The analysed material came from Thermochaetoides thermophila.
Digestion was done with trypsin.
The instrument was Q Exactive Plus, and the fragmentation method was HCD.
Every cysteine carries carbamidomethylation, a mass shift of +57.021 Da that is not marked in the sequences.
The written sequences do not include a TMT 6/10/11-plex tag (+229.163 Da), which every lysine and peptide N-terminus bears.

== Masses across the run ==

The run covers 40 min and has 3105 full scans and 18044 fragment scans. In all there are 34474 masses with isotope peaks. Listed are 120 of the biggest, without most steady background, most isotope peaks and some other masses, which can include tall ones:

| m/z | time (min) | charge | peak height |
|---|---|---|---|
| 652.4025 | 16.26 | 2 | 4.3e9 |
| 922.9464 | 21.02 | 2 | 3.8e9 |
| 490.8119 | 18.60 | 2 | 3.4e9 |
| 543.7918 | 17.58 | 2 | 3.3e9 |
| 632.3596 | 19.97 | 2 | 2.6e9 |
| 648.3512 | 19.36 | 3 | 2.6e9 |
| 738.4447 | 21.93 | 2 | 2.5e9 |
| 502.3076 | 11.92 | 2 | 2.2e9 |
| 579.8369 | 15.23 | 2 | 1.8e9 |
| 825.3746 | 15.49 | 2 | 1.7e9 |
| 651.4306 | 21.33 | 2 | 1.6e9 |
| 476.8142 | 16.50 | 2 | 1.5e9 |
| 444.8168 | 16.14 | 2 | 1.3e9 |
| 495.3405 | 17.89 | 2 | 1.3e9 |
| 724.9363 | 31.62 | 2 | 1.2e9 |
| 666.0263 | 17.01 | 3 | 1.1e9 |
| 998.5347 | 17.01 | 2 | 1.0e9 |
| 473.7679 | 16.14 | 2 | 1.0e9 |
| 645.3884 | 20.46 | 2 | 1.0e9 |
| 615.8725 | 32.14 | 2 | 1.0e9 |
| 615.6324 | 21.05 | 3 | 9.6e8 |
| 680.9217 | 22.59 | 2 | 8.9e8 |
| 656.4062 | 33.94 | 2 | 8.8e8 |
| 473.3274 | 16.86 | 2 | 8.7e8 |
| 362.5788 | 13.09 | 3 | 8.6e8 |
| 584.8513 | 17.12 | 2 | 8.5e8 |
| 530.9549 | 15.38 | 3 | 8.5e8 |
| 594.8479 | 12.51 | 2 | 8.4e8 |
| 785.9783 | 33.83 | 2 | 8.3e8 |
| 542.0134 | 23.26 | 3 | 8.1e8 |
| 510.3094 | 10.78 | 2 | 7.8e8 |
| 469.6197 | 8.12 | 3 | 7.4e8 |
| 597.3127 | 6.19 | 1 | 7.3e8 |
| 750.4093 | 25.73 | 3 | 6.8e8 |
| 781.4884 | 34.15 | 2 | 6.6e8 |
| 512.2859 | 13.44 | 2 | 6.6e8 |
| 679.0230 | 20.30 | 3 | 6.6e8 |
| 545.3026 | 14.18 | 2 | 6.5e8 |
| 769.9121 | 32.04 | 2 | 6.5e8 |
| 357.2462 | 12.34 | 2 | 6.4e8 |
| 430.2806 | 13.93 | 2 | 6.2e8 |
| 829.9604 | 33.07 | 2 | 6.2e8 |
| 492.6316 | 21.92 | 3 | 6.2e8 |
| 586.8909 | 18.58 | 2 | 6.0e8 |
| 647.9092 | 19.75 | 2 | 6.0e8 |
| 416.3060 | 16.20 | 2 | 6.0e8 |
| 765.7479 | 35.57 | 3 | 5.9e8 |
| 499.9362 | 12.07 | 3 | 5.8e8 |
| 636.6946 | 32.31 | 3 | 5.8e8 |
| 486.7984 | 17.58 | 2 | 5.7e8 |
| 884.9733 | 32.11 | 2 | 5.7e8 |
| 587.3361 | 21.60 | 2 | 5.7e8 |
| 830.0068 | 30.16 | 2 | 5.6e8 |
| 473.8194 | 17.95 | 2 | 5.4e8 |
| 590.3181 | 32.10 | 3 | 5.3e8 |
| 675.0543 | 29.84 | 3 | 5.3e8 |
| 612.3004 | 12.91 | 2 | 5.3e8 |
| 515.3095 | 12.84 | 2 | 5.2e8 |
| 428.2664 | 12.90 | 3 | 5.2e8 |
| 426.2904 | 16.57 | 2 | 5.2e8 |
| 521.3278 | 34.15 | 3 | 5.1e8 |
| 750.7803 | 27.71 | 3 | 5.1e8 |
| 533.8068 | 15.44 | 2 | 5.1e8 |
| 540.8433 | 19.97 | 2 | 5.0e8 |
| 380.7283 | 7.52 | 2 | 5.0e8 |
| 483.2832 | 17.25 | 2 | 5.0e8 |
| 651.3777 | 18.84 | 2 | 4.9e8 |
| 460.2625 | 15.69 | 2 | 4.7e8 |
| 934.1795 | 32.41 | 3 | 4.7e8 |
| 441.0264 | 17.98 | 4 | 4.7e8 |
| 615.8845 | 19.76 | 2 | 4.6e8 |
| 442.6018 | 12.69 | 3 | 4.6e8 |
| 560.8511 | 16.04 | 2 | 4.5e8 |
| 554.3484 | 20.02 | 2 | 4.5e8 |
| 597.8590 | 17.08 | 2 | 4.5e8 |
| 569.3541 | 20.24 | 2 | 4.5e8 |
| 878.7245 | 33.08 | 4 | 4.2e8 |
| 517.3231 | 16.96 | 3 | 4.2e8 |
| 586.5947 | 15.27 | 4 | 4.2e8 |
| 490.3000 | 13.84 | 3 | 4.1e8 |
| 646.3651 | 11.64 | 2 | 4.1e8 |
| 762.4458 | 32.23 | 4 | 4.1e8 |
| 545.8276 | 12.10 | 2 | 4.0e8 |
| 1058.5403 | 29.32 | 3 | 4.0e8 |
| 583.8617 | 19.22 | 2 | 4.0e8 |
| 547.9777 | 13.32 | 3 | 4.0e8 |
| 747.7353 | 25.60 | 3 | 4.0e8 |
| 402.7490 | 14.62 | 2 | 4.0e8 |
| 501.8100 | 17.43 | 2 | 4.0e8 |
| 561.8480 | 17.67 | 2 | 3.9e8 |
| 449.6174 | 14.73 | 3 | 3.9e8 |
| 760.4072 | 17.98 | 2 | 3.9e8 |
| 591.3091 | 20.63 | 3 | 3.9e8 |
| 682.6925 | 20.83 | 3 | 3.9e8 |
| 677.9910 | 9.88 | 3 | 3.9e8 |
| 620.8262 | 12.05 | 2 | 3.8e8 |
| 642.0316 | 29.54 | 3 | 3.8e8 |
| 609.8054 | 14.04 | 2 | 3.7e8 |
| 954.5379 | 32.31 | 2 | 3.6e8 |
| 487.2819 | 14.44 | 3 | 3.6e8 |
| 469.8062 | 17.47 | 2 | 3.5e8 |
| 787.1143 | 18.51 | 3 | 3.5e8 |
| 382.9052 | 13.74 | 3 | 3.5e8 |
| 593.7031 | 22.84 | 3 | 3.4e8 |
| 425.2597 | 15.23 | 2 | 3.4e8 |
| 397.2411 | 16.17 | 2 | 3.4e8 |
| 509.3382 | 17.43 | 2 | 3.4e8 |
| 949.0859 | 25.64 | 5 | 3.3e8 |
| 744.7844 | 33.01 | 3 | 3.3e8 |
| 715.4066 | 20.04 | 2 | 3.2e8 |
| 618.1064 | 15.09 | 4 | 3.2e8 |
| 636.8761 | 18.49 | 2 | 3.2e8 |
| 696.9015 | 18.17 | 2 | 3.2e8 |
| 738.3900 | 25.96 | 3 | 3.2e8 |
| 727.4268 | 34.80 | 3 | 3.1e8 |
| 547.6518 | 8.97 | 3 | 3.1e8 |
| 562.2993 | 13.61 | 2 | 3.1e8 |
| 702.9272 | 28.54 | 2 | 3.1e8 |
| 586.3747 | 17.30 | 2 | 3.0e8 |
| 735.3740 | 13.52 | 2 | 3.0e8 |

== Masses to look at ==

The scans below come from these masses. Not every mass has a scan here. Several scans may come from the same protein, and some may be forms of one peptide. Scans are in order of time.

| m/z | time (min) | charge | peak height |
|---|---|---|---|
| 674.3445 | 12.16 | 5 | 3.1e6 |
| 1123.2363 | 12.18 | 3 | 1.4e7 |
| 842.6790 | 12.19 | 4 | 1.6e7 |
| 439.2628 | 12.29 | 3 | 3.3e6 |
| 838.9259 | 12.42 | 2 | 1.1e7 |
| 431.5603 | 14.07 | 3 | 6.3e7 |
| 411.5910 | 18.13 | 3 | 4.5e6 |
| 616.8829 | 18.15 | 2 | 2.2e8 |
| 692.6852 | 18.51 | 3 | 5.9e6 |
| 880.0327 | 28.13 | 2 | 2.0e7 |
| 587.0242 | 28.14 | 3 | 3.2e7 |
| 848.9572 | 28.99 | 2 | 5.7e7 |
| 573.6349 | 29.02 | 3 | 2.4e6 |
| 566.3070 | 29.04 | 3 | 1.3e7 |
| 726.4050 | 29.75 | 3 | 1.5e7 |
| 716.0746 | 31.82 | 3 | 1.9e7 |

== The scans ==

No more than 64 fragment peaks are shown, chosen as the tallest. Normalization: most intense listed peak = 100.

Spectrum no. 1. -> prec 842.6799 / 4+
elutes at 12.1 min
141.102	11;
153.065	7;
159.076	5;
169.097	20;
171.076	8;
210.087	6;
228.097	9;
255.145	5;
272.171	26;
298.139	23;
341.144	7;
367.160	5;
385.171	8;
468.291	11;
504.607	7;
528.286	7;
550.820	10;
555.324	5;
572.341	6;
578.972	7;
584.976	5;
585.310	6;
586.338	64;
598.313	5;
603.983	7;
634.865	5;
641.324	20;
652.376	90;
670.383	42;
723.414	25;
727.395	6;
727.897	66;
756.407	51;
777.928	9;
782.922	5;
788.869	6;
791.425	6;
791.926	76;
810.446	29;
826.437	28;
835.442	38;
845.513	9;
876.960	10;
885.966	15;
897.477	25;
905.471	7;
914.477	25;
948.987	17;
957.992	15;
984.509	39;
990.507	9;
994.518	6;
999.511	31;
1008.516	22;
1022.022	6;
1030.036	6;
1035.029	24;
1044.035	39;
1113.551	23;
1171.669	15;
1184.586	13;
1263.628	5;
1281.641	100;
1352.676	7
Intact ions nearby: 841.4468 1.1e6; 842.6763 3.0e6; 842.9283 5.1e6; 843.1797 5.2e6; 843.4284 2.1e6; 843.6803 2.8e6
Call: EEKPASAPAN[+0.9840]GASTGSTAPAESSSAPSPVPR
ID confidence: 98%
Explained peaks:
PA-CO internal 141.102
AS internal 159.076
PA internal 169.097
y2-NH3 255.145
y2 272.171
PAE internal 298.139
PAN[+0.9840]G internal 341.144
PAES internal 385.171
y4 468.291
b6²⁺ 550.820
y5 555.324
b7²⁺ 586.338
b8²⁺ 634.865
y13²⁺ 641.324
y6 652.376
b9²⁺ 670.383
y7 723.414
b10²⁺ 727.897
b11²⁺ 756.407
b12-H2O²⁺ 782.922
b12²⁺ 791.926
y8 810.446
b13-H2O²⁺ 826.437
b13²⁺ 835.442
b3 845.513
b14-H2O²⁺ 876.960
b14²⁺ 885.966
y9 897.477
b15-H2O²⁺ 905.471
b15²⁺ 914.477
b16-H2O²⁺ 948.987
b16²⁺ 957.992
y10 984.509
b17-H2O²⁺ 999.511
b17²⁺ 1008.516
b18-H2O²⁺ 1035.029
b18²⁺ 1044.035
y11 1113.551
b7 1171.669
y12 1184.586
y13-H2O 1263.628
y13 1281.641
y14 1352.676

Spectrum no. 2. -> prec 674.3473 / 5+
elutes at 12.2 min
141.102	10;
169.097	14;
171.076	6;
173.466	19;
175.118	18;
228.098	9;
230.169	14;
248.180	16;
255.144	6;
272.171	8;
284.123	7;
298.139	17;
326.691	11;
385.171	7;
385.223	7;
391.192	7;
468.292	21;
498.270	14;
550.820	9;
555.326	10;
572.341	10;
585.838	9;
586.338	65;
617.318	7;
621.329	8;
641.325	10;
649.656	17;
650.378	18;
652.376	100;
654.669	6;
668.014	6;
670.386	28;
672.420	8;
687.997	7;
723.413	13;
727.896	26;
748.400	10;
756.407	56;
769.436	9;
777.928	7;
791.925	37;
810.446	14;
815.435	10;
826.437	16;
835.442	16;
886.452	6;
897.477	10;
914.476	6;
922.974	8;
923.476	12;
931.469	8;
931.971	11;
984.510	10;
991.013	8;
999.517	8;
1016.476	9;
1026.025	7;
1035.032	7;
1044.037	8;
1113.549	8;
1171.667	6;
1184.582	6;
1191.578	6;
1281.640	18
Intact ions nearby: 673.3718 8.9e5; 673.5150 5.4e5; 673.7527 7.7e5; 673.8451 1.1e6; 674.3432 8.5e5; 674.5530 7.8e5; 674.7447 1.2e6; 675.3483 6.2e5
Same neutral mass as scan 1, at another charge and at about the same time. Shared peaks include scan 1's y7, y8, y9, y10, y11, y12, y13 and y13²⁺.
Call: EEKPASAPAN[+0.9840]GASTGSTAPAESSSAPSPVPR
ID confidence: 98%
Explained peaks:
PA-CO internal 141.102
PA internal 169.097
y1 175.118
tag ion 230.169
y2-NH3 255.144
y2 272.171
PAN[+0.9840] internal 284.123
PAE internal 298.139
y6²⁺ 326.691
PAES internal 385.171
y4 468.292
b6²⁺ 550.820
y5 555.326
b7²⁺ 586.338
y13²⁺ 641.325
y6 652.376
b9²⁺ 670.386
y7 723.413
b10²⁺ 727.896
b11²⁺ 756.407
b12²⁺ 791.925
y8 810.446
b13-H2O²⁺ 826.437
b13²⁺ 835.442
y9 897.477
b15²⁺ 914.476
y10 984.510
b17-H2O²⁺ 999.517
b18-H2O²⁺ 1035.032
b18²⁺ 1044.037
y11 1113.549
b7 1171.667
y12 1184.582
y13 1281.640

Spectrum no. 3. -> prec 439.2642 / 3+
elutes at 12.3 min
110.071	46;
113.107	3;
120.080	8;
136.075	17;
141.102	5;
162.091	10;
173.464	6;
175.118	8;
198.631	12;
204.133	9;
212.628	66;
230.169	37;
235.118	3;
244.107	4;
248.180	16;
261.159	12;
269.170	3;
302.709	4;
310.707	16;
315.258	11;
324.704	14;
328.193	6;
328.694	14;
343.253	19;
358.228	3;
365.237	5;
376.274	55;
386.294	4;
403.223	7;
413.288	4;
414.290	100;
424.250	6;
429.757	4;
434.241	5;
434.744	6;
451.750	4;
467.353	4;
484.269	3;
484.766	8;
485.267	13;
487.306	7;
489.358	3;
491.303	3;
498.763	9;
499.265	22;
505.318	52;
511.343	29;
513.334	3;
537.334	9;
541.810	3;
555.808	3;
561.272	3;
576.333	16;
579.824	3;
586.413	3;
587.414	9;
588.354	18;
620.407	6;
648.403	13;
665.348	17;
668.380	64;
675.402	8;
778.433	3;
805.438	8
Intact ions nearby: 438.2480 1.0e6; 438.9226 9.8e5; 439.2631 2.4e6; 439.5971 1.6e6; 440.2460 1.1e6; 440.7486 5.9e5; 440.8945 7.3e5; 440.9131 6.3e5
Call: IAPHYEK
ID confidence: 99%
Explained peaks:
Imm-H 110.071
Imm-Y 136.075
tag ion 230.169
PH internal 235.118
a1 315.258
b4²⁺ 324.704
b1 343.253
y1 376.274
a2 386.294
y4²⁺ 403.223
b2 414.290
y5²⁺ 451.750
y2-H2O 487.306
y2 505.318
b3 511.343
a4 620.407
b4 648.403
y3 668.380
y4 805.438

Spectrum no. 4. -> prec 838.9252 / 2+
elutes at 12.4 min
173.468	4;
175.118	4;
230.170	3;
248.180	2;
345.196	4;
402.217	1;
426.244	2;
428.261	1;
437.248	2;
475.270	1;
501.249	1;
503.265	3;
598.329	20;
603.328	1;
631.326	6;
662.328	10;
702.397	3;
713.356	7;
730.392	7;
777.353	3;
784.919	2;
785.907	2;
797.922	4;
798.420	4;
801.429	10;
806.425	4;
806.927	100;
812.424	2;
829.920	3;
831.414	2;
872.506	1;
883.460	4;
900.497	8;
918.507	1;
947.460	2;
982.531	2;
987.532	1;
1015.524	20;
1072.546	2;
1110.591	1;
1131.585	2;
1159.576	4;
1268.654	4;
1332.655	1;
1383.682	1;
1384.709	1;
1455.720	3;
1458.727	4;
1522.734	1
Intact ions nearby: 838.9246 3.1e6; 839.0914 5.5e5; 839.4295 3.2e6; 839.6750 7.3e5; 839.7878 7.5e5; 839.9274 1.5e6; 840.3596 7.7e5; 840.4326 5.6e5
Call: DGTQVAVN[+0.9840]GSPM[+15.9949]VR
ID confidence: 99%
Explained peaks:
y1 175.118
tag ion 230.170
b1 345.196
b2 402.217
a3 475.270
y4-NH3 501.249
b3 503.265
y6-CH4SO 598.329
a4 603.328
b4 631.326
y6 662.328
a5 702.397
y7-CH4SO 713.356
b5 730.392
y7 777.353
b6 801.429
precursor-CH4SO²⁺ 806.927
y8-CH4SO 812.424
precursor-H2O²⁺ 829.920
a7 872.506
y9-CH4SO 883.460
b7 900.497
y9 947.460
y10-CH4SO 982.531
a8 987.532
b8 1015.524
b9 1072.546
y11-CH4SO 1110.591
a10 1131.585
b10 1159.576
y13-CH4SO 1268.654
y13 1332.655

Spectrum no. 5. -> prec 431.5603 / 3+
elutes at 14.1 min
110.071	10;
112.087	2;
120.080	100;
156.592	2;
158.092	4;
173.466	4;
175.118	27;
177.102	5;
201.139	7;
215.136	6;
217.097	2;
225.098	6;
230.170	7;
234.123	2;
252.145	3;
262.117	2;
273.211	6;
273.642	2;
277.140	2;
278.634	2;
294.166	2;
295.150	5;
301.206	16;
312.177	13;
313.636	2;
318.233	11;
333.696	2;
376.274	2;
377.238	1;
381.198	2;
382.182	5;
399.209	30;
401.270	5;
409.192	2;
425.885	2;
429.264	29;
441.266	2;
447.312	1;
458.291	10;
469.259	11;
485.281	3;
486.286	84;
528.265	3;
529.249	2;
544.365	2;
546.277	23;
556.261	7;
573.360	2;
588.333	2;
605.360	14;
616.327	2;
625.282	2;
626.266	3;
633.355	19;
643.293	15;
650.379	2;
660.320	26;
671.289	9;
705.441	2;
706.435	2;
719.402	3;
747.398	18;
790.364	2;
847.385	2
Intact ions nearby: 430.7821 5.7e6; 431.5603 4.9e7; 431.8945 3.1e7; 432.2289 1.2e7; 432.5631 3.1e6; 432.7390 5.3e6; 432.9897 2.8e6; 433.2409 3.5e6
Call: AQGFNFSHR
ID confidence: 99%
Explained peaks:
Imm-H 110.071
Imm-R-NH3 112.087
Imm-F 120.080
y2²⁺ 156.592
y1-NH3 158.092
y1 175.118
SH internal 225.098
tag ion 230.170
FN-CO internal 234.123
FN internal 262.117
a1 273.211
y4²⁺ 273.642
y2-H2O 294.166
y2-NH3 295.150
b1 301.206
y2 312.177
y3-H2O 381.198
y3-NH3 382.182
y3 399.209
a2 401.270
precursor-NH3³⁺ 425.885
b2 429.264
a3 458.291
b3-NH3 469.259
b3 486.286
y4-H2O 528.265
y4-NH3 529.249
y4 546.277
a4 605.360
b4-NH3 616.327
b4 633.355
y5-NH3 643.293
y5 660.320
a5 719.402
b5 747.398
y6-NH3 790.364
y7-NH3 847.385

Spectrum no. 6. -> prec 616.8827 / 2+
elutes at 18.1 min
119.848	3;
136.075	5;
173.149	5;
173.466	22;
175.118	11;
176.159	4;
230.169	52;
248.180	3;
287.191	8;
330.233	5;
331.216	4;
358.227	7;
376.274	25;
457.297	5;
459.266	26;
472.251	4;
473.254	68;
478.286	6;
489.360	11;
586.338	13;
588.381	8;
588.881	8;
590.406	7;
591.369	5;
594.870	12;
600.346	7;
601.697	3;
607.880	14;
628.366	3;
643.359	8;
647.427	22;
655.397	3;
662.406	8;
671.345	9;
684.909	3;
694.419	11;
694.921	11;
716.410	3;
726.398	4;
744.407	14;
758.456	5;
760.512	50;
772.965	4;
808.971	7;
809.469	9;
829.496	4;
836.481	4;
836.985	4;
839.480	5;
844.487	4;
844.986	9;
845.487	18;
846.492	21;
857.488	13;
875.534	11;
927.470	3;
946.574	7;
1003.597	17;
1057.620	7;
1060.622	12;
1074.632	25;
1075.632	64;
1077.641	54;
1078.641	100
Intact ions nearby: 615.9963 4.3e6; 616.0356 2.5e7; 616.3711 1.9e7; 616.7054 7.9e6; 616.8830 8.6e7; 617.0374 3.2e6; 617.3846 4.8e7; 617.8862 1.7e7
Call: GADLGTLK
ID confidence: 99%
Explained peaks:
tag ion 230.169
b1 287.191
a2 330.233
b2 358.227
y1 376.274
b3 473.254
y2 489.360
b4 586.338
y3 590.406
precursor-H2O²⁺ 607.880
b5 643.359
y4 647.427
a6 716.410
b6-H2O 726.398
b6 744.407
y5 760.512
a7 829.496
b7-H2O 839.480
b7 857.488
y6 875.534
y7 946.574

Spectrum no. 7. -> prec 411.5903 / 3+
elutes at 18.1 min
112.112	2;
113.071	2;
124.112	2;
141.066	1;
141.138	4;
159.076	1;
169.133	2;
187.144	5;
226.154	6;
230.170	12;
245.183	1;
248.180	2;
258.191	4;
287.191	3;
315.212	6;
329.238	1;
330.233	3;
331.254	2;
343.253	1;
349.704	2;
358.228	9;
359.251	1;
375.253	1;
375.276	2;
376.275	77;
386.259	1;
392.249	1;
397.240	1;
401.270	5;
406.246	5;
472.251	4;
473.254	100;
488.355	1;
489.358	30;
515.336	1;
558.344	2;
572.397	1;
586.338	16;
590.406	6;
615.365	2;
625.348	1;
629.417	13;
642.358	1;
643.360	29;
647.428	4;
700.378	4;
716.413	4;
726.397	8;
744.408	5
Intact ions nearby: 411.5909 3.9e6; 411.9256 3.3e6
Same neutral mass as scan 6, at another charge and at about the same time. Recurring here: that scan's b3, b4, b5, b6, y1, y2, y3 and y4.
Call: GADLGTLK
ID confidence: 99%
Explained peaks:
GT-H2O internal 141.066
GT internal 159.076
tag ion 230.170
y2²⁺ 245.183
b1 287.191
y4-H2O²⁺ 315.212
a2 330.233
b2 358.228
y1-NH3 359.251
y1 376.275
b3 473.254
y2 489.358
a4 558.344
y3-H2O 572.397
b4 586.338
y3 590.406
a5 615.365
b5-H2O 625.348
y4-H2O 629.417
b5 643.360
y4 647.428
a6 716.413
b6-H2O 726.397
b6 744.408

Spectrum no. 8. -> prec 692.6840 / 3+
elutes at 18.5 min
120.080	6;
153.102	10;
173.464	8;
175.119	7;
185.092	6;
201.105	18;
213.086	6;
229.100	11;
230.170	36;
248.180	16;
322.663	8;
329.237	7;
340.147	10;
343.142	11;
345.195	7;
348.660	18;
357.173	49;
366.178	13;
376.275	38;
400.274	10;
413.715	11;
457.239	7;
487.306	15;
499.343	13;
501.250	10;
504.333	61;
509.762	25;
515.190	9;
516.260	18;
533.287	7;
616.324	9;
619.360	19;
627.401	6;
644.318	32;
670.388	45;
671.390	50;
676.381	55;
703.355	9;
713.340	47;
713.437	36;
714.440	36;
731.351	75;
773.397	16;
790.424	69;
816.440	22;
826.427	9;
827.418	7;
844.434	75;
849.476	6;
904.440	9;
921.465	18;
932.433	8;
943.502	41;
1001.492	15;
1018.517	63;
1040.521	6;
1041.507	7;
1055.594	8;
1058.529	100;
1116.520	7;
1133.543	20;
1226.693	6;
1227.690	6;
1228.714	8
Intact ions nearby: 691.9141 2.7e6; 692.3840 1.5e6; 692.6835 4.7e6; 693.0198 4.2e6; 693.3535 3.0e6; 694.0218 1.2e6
Call: DGNQSLVDPMNGDQK
ID confidence: 99%
Explained peaks:
DP-CO internal 185.092
PM-CO internal 201.105
DP internal 213.086
PM internal 229.100
tag ion 230.170
PMN internal 343.142
b1 345.195
y1 376.275
y2-NH3 487.306
y7-NH3²⁺ 501.250
y2 504.333
y7²⁺ 509.762
PMNGD internal 515.190
b3 516.260
a4 616.324
y3 619.360
b4 644.318
y4 676.381
a5 703.355
b5-H2O 713.340
b5 731.351
y5-NH3 773.397
y5 790.424
a6 816.440
b6-H2O 826.427
b6 844.434
y6-NH3 904.440
y6 921.465
b7 943.502
y7-NH3 1001.492
y7 1018.517
b8-H2O 1040.521
b8-NH3 1041.507
b8 1058.529
y8-NH3 1116.520
y8 1133.543

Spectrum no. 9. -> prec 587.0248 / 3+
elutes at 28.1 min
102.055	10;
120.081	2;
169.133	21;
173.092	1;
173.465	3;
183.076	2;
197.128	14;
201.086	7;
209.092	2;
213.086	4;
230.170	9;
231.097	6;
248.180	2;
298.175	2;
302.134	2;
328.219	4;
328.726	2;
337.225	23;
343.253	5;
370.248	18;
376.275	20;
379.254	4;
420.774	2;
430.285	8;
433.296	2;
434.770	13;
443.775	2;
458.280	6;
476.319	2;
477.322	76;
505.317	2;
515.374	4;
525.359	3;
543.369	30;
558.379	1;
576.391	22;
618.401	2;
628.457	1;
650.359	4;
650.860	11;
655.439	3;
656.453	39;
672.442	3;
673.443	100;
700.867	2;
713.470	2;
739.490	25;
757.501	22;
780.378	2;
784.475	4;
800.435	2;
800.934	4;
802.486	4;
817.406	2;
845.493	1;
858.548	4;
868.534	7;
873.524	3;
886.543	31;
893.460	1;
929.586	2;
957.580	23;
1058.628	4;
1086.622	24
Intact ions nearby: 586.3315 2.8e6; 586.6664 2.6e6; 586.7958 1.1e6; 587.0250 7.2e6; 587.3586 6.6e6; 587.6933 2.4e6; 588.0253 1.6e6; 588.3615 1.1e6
Call: LSILTEAEPVTK
ID confidence: 99%
Explained peaks:
Imm-E 102.055
PV-CO internal 169.133
EA-CO internal 173.092
EA-H2O internal 183.076
PV internal 197.128
EA internal 201.086
TE-H2O internal 213.086
tag ion 230.170
TE internal 231.097
PVT internal 298.175
TEA internal 302.134
y4-H2O²⁺ 328.219
y4²⁺ 337.225
b1 343.253
y1 376.275
b2 430.285
y2 477.322
a3 515.374
b3-H2O 525.359
b3 543.369
y3-H2O 558.379
y3 576.391
a4 628.457
y4-H2O 655.439
b4 656.453
y4 673.443
b5-H2O 739.490
b5 757.501
y5-H2O 784.475
y5 802.486
a6 858.548
b6-H2O 868.534
y6 873.524
b6 886.543
a7 929.586
b7 957.580
a8 1058.628
b8 1086.622

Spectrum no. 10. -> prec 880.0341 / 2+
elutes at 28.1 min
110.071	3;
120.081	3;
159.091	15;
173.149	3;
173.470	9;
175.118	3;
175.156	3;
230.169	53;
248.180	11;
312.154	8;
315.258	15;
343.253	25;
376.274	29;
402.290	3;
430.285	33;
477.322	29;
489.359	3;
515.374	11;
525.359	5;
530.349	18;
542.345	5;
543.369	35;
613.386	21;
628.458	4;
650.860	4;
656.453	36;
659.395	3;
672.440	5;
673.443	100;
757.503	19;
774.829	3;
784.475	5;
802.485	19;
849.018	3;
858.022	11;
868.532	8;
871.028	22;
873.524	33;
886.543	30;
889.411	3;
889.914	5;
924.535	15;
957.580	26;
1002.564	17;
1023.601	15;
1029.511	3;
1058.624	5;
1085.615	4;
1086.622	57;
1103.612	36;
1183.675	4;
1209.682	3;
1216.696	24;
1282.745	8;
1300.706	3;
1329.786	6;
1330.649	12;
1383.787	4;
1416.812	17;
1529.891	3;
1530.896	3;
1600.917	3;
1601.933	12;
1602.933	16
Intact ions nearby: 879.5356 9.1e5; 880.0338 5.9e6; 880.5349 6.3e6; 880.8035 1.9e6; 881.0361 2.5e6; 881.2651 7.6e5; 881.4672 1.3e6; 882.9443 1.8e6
Same neutral mass as scan 9, in a different charge state and at about the same time. The peaks in common include that scan's b6, b7, b8, y1, y2, y4, y5 and y6.
Call: LSILTEAEPVTK
ID confidence: 99%
Explained peaks:
tag ion 230.169
a1 315.258
b1 343.253
y1 376.274
a2 402.290
b2 430.285
y2 477.322
a3 515.374
b3-H2O 525.359
b3 543.369
a4 628.458
b4 656.453
y4 673.443
b5 757.503
y5-H2O 784.475
y5 802.485
b6-H2O 868.532
precursor-H2O²⁺ 871.028
y6 873.524
b6 886.543
b7 957.580
y7 1002.564
a8 1058.624
b8 1086.622
y8 1103.612
b9 1183.675
y9 1216.696
b10 1282.745
y10 1329.786
b11 1383.787
y11 1416.812

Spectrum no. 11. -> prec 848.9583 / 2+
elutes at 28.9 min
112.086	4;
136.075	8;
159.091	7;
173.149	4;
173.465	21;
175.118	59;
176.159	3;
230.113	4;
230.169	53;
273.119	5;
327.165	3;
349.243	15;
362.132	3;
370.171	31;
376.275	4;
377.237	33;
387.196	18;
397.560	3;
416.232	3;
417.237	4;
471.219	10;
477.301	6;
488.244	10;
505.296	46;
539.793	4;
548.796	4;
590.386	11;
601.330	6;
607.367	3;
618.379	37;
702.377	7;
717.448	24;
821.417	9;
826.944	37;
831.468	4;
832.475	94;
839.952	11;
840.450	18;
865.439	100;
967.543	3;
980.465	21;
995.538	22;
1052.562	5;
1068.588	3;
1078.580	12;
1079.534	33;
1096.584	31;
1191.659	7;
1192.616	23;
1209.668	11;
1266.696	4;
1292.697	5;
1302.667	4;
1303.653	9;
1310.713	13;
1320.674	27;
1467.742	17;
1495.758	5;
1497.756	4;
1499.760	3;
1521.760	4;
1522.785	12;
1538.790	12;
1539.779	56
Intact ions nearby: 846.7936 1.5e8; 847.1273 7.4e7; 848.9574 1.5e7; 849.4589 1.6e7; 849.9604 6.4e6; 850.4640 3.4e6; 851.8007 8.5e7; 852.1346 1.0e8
Call: FQIVDYTITPDR
ID confidence: 99%
Explained peaks:
Imm-R-NH3 112.086
Imm-Y 136.075
y1 175.118
tag ion 230.169
y2-NH3 273.119
a1 349.243
y3-NH3 370.171
b1 377.237
y3 387.196
y4-NH3 471.219
a2 477.301
y4 488.244
b2 505.296
a3 590.386
y5 601.330
b3 618.379
y6 702.377
b4 717.448
b5 832.475
precursor-H2O²⁺ 839.952
precursor-NH3²⁺ 840.450
y7 865.439
a6 967.543
y8 980.465
b6 995.538
a7 1068.588
b7-H2O 1078.580
y9 1079.534
b7 1096.584
b8-H2O 1191.659
y10 1192.616
b8 1209.668
b9-H2O 1292.697
y11-H2O 1302.667
y11-NH3 1303.653
b9 1310.713
y11 1320.674
b11 1522.785

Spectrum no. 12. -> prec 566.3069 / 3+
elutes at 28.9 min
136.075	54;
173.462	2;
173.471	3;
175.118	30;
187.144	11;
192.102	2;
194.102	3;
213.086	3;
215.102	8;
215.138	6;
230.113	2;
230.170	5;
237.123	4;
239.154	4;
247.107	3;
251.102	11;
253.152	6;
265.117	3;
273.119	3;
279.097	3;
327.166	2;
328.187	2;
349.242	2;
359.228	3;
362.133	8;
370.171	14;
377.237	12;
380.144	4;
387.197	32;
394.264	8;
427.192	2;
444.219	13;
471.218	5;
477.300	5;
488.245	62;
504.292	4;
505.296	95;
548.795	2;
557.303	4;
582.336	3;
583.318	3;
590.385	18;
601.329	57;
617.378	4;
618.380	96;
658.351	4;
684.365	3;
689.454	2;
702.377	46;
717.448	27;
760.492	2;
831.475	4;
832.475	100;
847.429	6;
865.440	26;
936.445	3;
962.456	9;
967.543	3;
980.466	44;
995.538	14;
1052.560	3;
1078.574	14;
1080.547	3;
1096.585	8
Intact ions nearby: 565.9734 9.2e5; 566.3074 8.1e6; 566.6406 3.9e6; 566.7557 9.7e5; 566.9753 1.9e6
Same neutral mass as scan 11, in a different charge state and at about the same time. The peaks in common include that scan's b7, y1, y3, y4, y5, y6, y7 and y8.
Call: FQIVDYTITPDR
ID confidence: 99%
Explained peaks:
Imm-Y 136.075
y1 175.118
TI-CO internal 187.144
y3²⁺ 194.102
PD internal 213.086
VD internal 215.102
TI internal 215.138
tag ion 230.170
YT-CO internal 237.123
YT-H2O internal 247.107
DY-CO internal 251.102
YT internal 265.117
y2-NH3 273.119
DY internal 279.097
IVD internal 328.187
a1 349.242
DYT-H2O internal 362.133
y3-NH3 370.171
b1 377.237
DYT internal 380.144
y3 387.197
y4-NH3 471.218
a2 477.300
y4 488.245
b2 505.296
y5-H2O 583.318
a3 590.385
y5 601.329
b3 618.380
y6-H2O 684.365
a4 689.454
y6 702.377
b4 717.448
b5 832.475
y7-H2O 847.429
y7 865.440
y8-H2O 962.456
a6 967.543
y8 980.466
b6 995.538
b7-H2O 1078.574
b7 1096.585

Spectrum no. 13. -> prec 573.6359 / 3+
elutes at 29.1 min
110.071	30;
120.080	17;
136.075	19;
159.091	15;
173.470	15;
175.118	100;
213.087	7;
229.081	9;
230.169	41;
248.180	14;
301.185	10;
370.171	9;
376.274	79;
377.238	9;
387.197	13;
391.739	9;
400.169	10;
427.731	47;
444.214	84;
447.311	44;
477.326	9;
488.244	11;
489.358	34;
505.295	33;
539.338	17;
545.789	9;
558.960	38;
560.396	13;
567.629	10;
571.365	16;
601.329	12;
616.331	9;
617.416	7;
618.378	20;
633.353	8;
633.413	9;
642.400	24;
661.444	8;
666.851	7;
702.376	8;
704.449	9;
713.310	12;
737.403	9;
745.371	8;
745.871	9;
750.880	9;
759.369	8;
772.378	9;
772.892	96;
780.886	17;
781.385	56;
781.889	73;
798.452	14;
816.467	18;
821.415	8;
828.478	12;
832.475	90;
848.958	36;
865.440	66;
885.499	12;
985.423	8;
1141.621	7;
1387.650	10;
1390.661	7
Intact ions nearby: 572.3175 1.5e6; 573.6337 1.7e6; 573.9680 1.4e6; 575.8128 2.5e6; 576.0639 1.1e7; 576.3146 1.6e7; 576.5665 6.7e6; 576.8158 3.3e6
Against scan 11, this peptide measures about 21.98 Da heavier. The peaks in common include that scan's b2, b3, y1, y3, y4, y5, y6 and y7.
Call: FQIVDYTITPDR with a sodium ion in place of a proton (+21.982 Da) (unlocalised)
ID confidence: 90%
Explained peaks:
Imm-F 120.080
Imm-Y 136.075
y1 175.118
tag ion 230.169
y3-NH3 370.171
b1 377.238
y3 387.197
y4 488.244
b2 505.295
precursor-H2O³⁺ 567.629
y5 601.329
b3 618.378
y6 702.376
y7 865.440
y8-NH3 985.423

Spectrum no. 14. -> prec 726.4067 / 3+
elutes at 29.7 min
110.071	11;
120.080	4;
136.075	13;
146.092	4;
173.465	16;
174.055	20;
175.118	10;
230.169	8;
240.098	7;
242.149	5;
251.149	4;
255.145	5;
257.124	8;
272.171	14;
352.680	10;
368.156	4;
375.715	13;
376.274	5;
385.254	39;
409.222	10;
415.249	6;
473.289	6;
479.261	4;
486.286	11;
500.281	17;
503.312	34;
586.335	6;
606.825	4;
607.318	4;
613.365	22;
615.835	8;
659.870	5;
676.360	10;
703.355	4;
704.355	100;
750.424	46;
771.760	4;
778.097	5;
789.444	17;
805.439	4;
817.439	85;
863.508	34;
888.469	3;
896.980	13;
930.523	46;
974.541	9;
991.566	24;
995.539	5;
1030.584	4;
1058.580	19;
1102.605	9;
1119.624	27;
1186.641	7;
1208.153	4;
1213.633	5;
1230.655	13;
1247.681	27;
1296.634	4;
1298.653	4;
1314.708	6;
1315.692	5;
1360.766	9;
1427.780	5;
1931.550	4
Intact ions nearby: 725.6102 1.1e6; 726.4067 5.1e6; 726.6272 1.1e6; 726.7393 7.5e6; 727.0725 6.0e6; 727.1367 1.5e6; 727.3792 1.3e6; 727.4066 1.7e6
Call: GGAAW[+31.9898]IIQQQLHLDLPR
ID confidence: 90%
Explained peaks:
Imm-H 110.071
y1 175.118
tag ion 230.169
IQ internal 242.149
LH internal 251.149
y2-NH3 255.145
QQ internal 257.124
y2 272.171
y6²⁺ 375.715
y3 385.254
b3 415.249
LHLD internal 479.261
b4 486.286
y4 500.281
y5 613.365
y10-NH3²⁺ 615.835
a5 676.360
b5 704.355
y6 750.424
a6 789.444
b6 817.439
y7 863.508
b14-NH3²⁺ 888.469
b14²⁺ 896.980
b7 930.523
y8-NH3 974.541
y8 991.566
a8 1030.584
b8 1058.580
y9-NH3 1102.605
y9 1119.624
b9 1186.641
y10-NH3 1230.655
y10 1247.681
b10 1314.708
y11 1360.766
b11 1427.780

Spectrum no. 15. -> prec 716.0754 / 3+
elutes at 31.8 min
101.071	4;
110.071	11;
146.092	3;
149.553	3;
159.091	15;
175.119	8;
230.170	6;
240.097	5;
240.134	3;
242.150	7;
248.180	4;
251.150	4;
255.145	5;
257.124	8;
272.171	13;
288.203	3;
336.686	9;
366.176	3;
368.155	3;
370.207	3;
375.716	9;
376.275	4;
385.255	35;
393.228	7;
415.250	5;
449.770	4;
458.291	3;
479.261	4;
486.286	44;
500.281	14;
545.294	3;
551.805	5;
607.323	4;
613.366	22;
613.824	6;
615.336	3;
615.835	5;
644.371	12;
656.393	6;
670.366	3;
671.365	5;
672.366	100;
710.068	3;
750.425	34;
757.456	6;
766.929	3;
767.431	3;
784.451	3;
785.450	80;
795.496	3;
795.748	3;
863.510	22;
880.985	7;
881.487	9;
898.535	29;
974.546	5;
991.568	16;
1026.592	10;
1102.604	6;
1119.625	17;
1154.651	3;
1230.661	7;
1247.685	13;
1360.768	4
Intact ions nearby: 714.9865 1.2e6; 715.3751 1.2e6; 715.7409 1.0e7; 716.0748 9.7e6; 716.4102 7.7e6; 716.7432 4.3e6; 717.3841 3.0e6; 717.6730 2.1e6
Call: GGAAWIIQQQLHLDLPR selected as M+1
ID confidence: 99%
Explained peaks:
Imm-Q 101.071
Imm-H 110.071
Imm-W 159.091
y1 175.119
tag ion 230.170
IQ internal 242.150
LH internal 251.150
y2-NH3 255.145
QQ internal 257.124
y2 272.171
HLD internal 366.176
IQQ internal 370.207
y6²⁺ 375.716
y3 385.255
b3 415.250
a4 458.291
LHLD internal 479.261
b4 486.286
y4 500.281
y9-NH3²⁺ 551.805
y5 613.366
y10-H2O²⁺ 615.336
y10-NH3²⁺ 615.835
a5 644.371
b5 672.366
precursor-NH3³⁺ 710.068
y6 750.425
a6 757.456
b12²⁺ 766.929
b12²⁺ 13C 767.431
b6 785.450
y7 863.510
b14²⁺ 880.985
b14²⁺ 13C 881.487
b7 898.535
y8-NH3 974.546
y8 991.568
b8 1026.592
y9-NH3 1102.604
y9 1119.625
b9 1154.651
y10-NH3 1230.661
y10 1247.685
y11 1360.768

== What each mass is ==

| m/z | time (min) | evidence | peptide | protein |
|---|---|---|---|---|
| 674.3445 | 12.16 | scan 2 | EEKPASAPAN[+0.9840]GASTGSTAPAESSSAPSPVPR | DUF2433 domain-containing protein (G0S8V0) |
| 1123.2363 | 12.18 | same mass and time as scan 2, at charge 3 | EEKPASAPAN[+0.9840]GASTGSTAPAESSSAPSPVPR | DUF2433 domain-containing protein (G0S8V0) |
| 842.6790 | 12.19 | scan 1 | EEKPASAPAN[+0.9840]GASTGSTAPAESSSAPSPVPR | DUF2433 domain-containing protein (G0S8V0) |
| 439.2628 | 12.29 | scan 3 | IAPHYEK | Thioredoxin domain-containing protein (G0SFT6) |
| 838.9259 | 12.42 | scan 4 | DGTQVAVN[+0.9840]GSPM[+15.9949]VR | Thioredoxin domain-containing protein (G0SFT6) |
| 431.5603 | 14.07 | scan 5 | AQGFNFSHR | DUF2433 domain-containing protein (G0S8V0) |
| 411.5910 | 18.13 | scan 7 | GADLGTLK | Thioredoxin domain-containing protein (G0SFT6) |
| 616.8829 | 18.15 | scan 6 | GADLGTLK | Thioredoxin domain-containing protein (G0SFT6) |
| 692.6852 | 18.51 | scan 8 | DGNQSLVDPMNGDQK | 2-isopropylmalate synthase (G0S142) |
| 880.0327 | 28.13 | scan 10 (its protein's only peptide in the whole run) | LSILTEAEPVTK | J domain-containing protein (G0SAU4) (rests on one peptide) |
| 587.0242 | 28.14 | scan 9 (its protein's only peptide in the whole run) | LSILTEAEPVTK | J domain-containing protein (G0SAU4) (rests on one peptide) |
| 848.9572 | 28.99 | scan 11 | FQIVDYTITPDR | 2-isopropylmalate synthase (G0S142) |
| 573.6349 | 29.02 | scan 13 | FQIVDYTITPDR plus a sodium ion in place of a proton (+21.982 Da), site not determined | 2-isopropylmalate synthase (G0S142) |
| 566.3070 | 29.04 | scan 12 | FQIVDYTITPDR | 2-isopropylmalate synthase (G0S142) |
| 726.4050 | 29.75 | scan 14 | GGAAW[+31.9898]IIQQQLHLDLPR | 2-isopropylmalate synthase (G0S142) |
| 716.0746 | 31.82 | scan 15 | GGAAWIIQQQLHLDLPR selected as M+1 | 2-isopropylmalate synthase (G0S142) |

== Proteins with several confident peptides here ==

- Scans 1, 2 and 5: 2 peptides of DUF2433 domain-containing protein (CTHT_0043510, G0S8V0, Chaetomium thermophilum). These scans cover residues 503-511 and 603-633 of its 803 residues.
- Scans 3, 4, 6 and 7: 3 peptides of Thioredoxin domain-containing protein (CTHT_0072080, G0SFT6, Chaetomium thermophilum). These scans cover residues 39-45 and 86-107 of its 133 residues.
- Scans 8, 11, 12, 13, 14 and 15: 3 peptides of 2-isopropylmalate synthase (CTHT_0012270, G0S142, Chaetomium thermophilum). These scans cover residues 42-56, 395-411 and 453-464 of its 614 residues.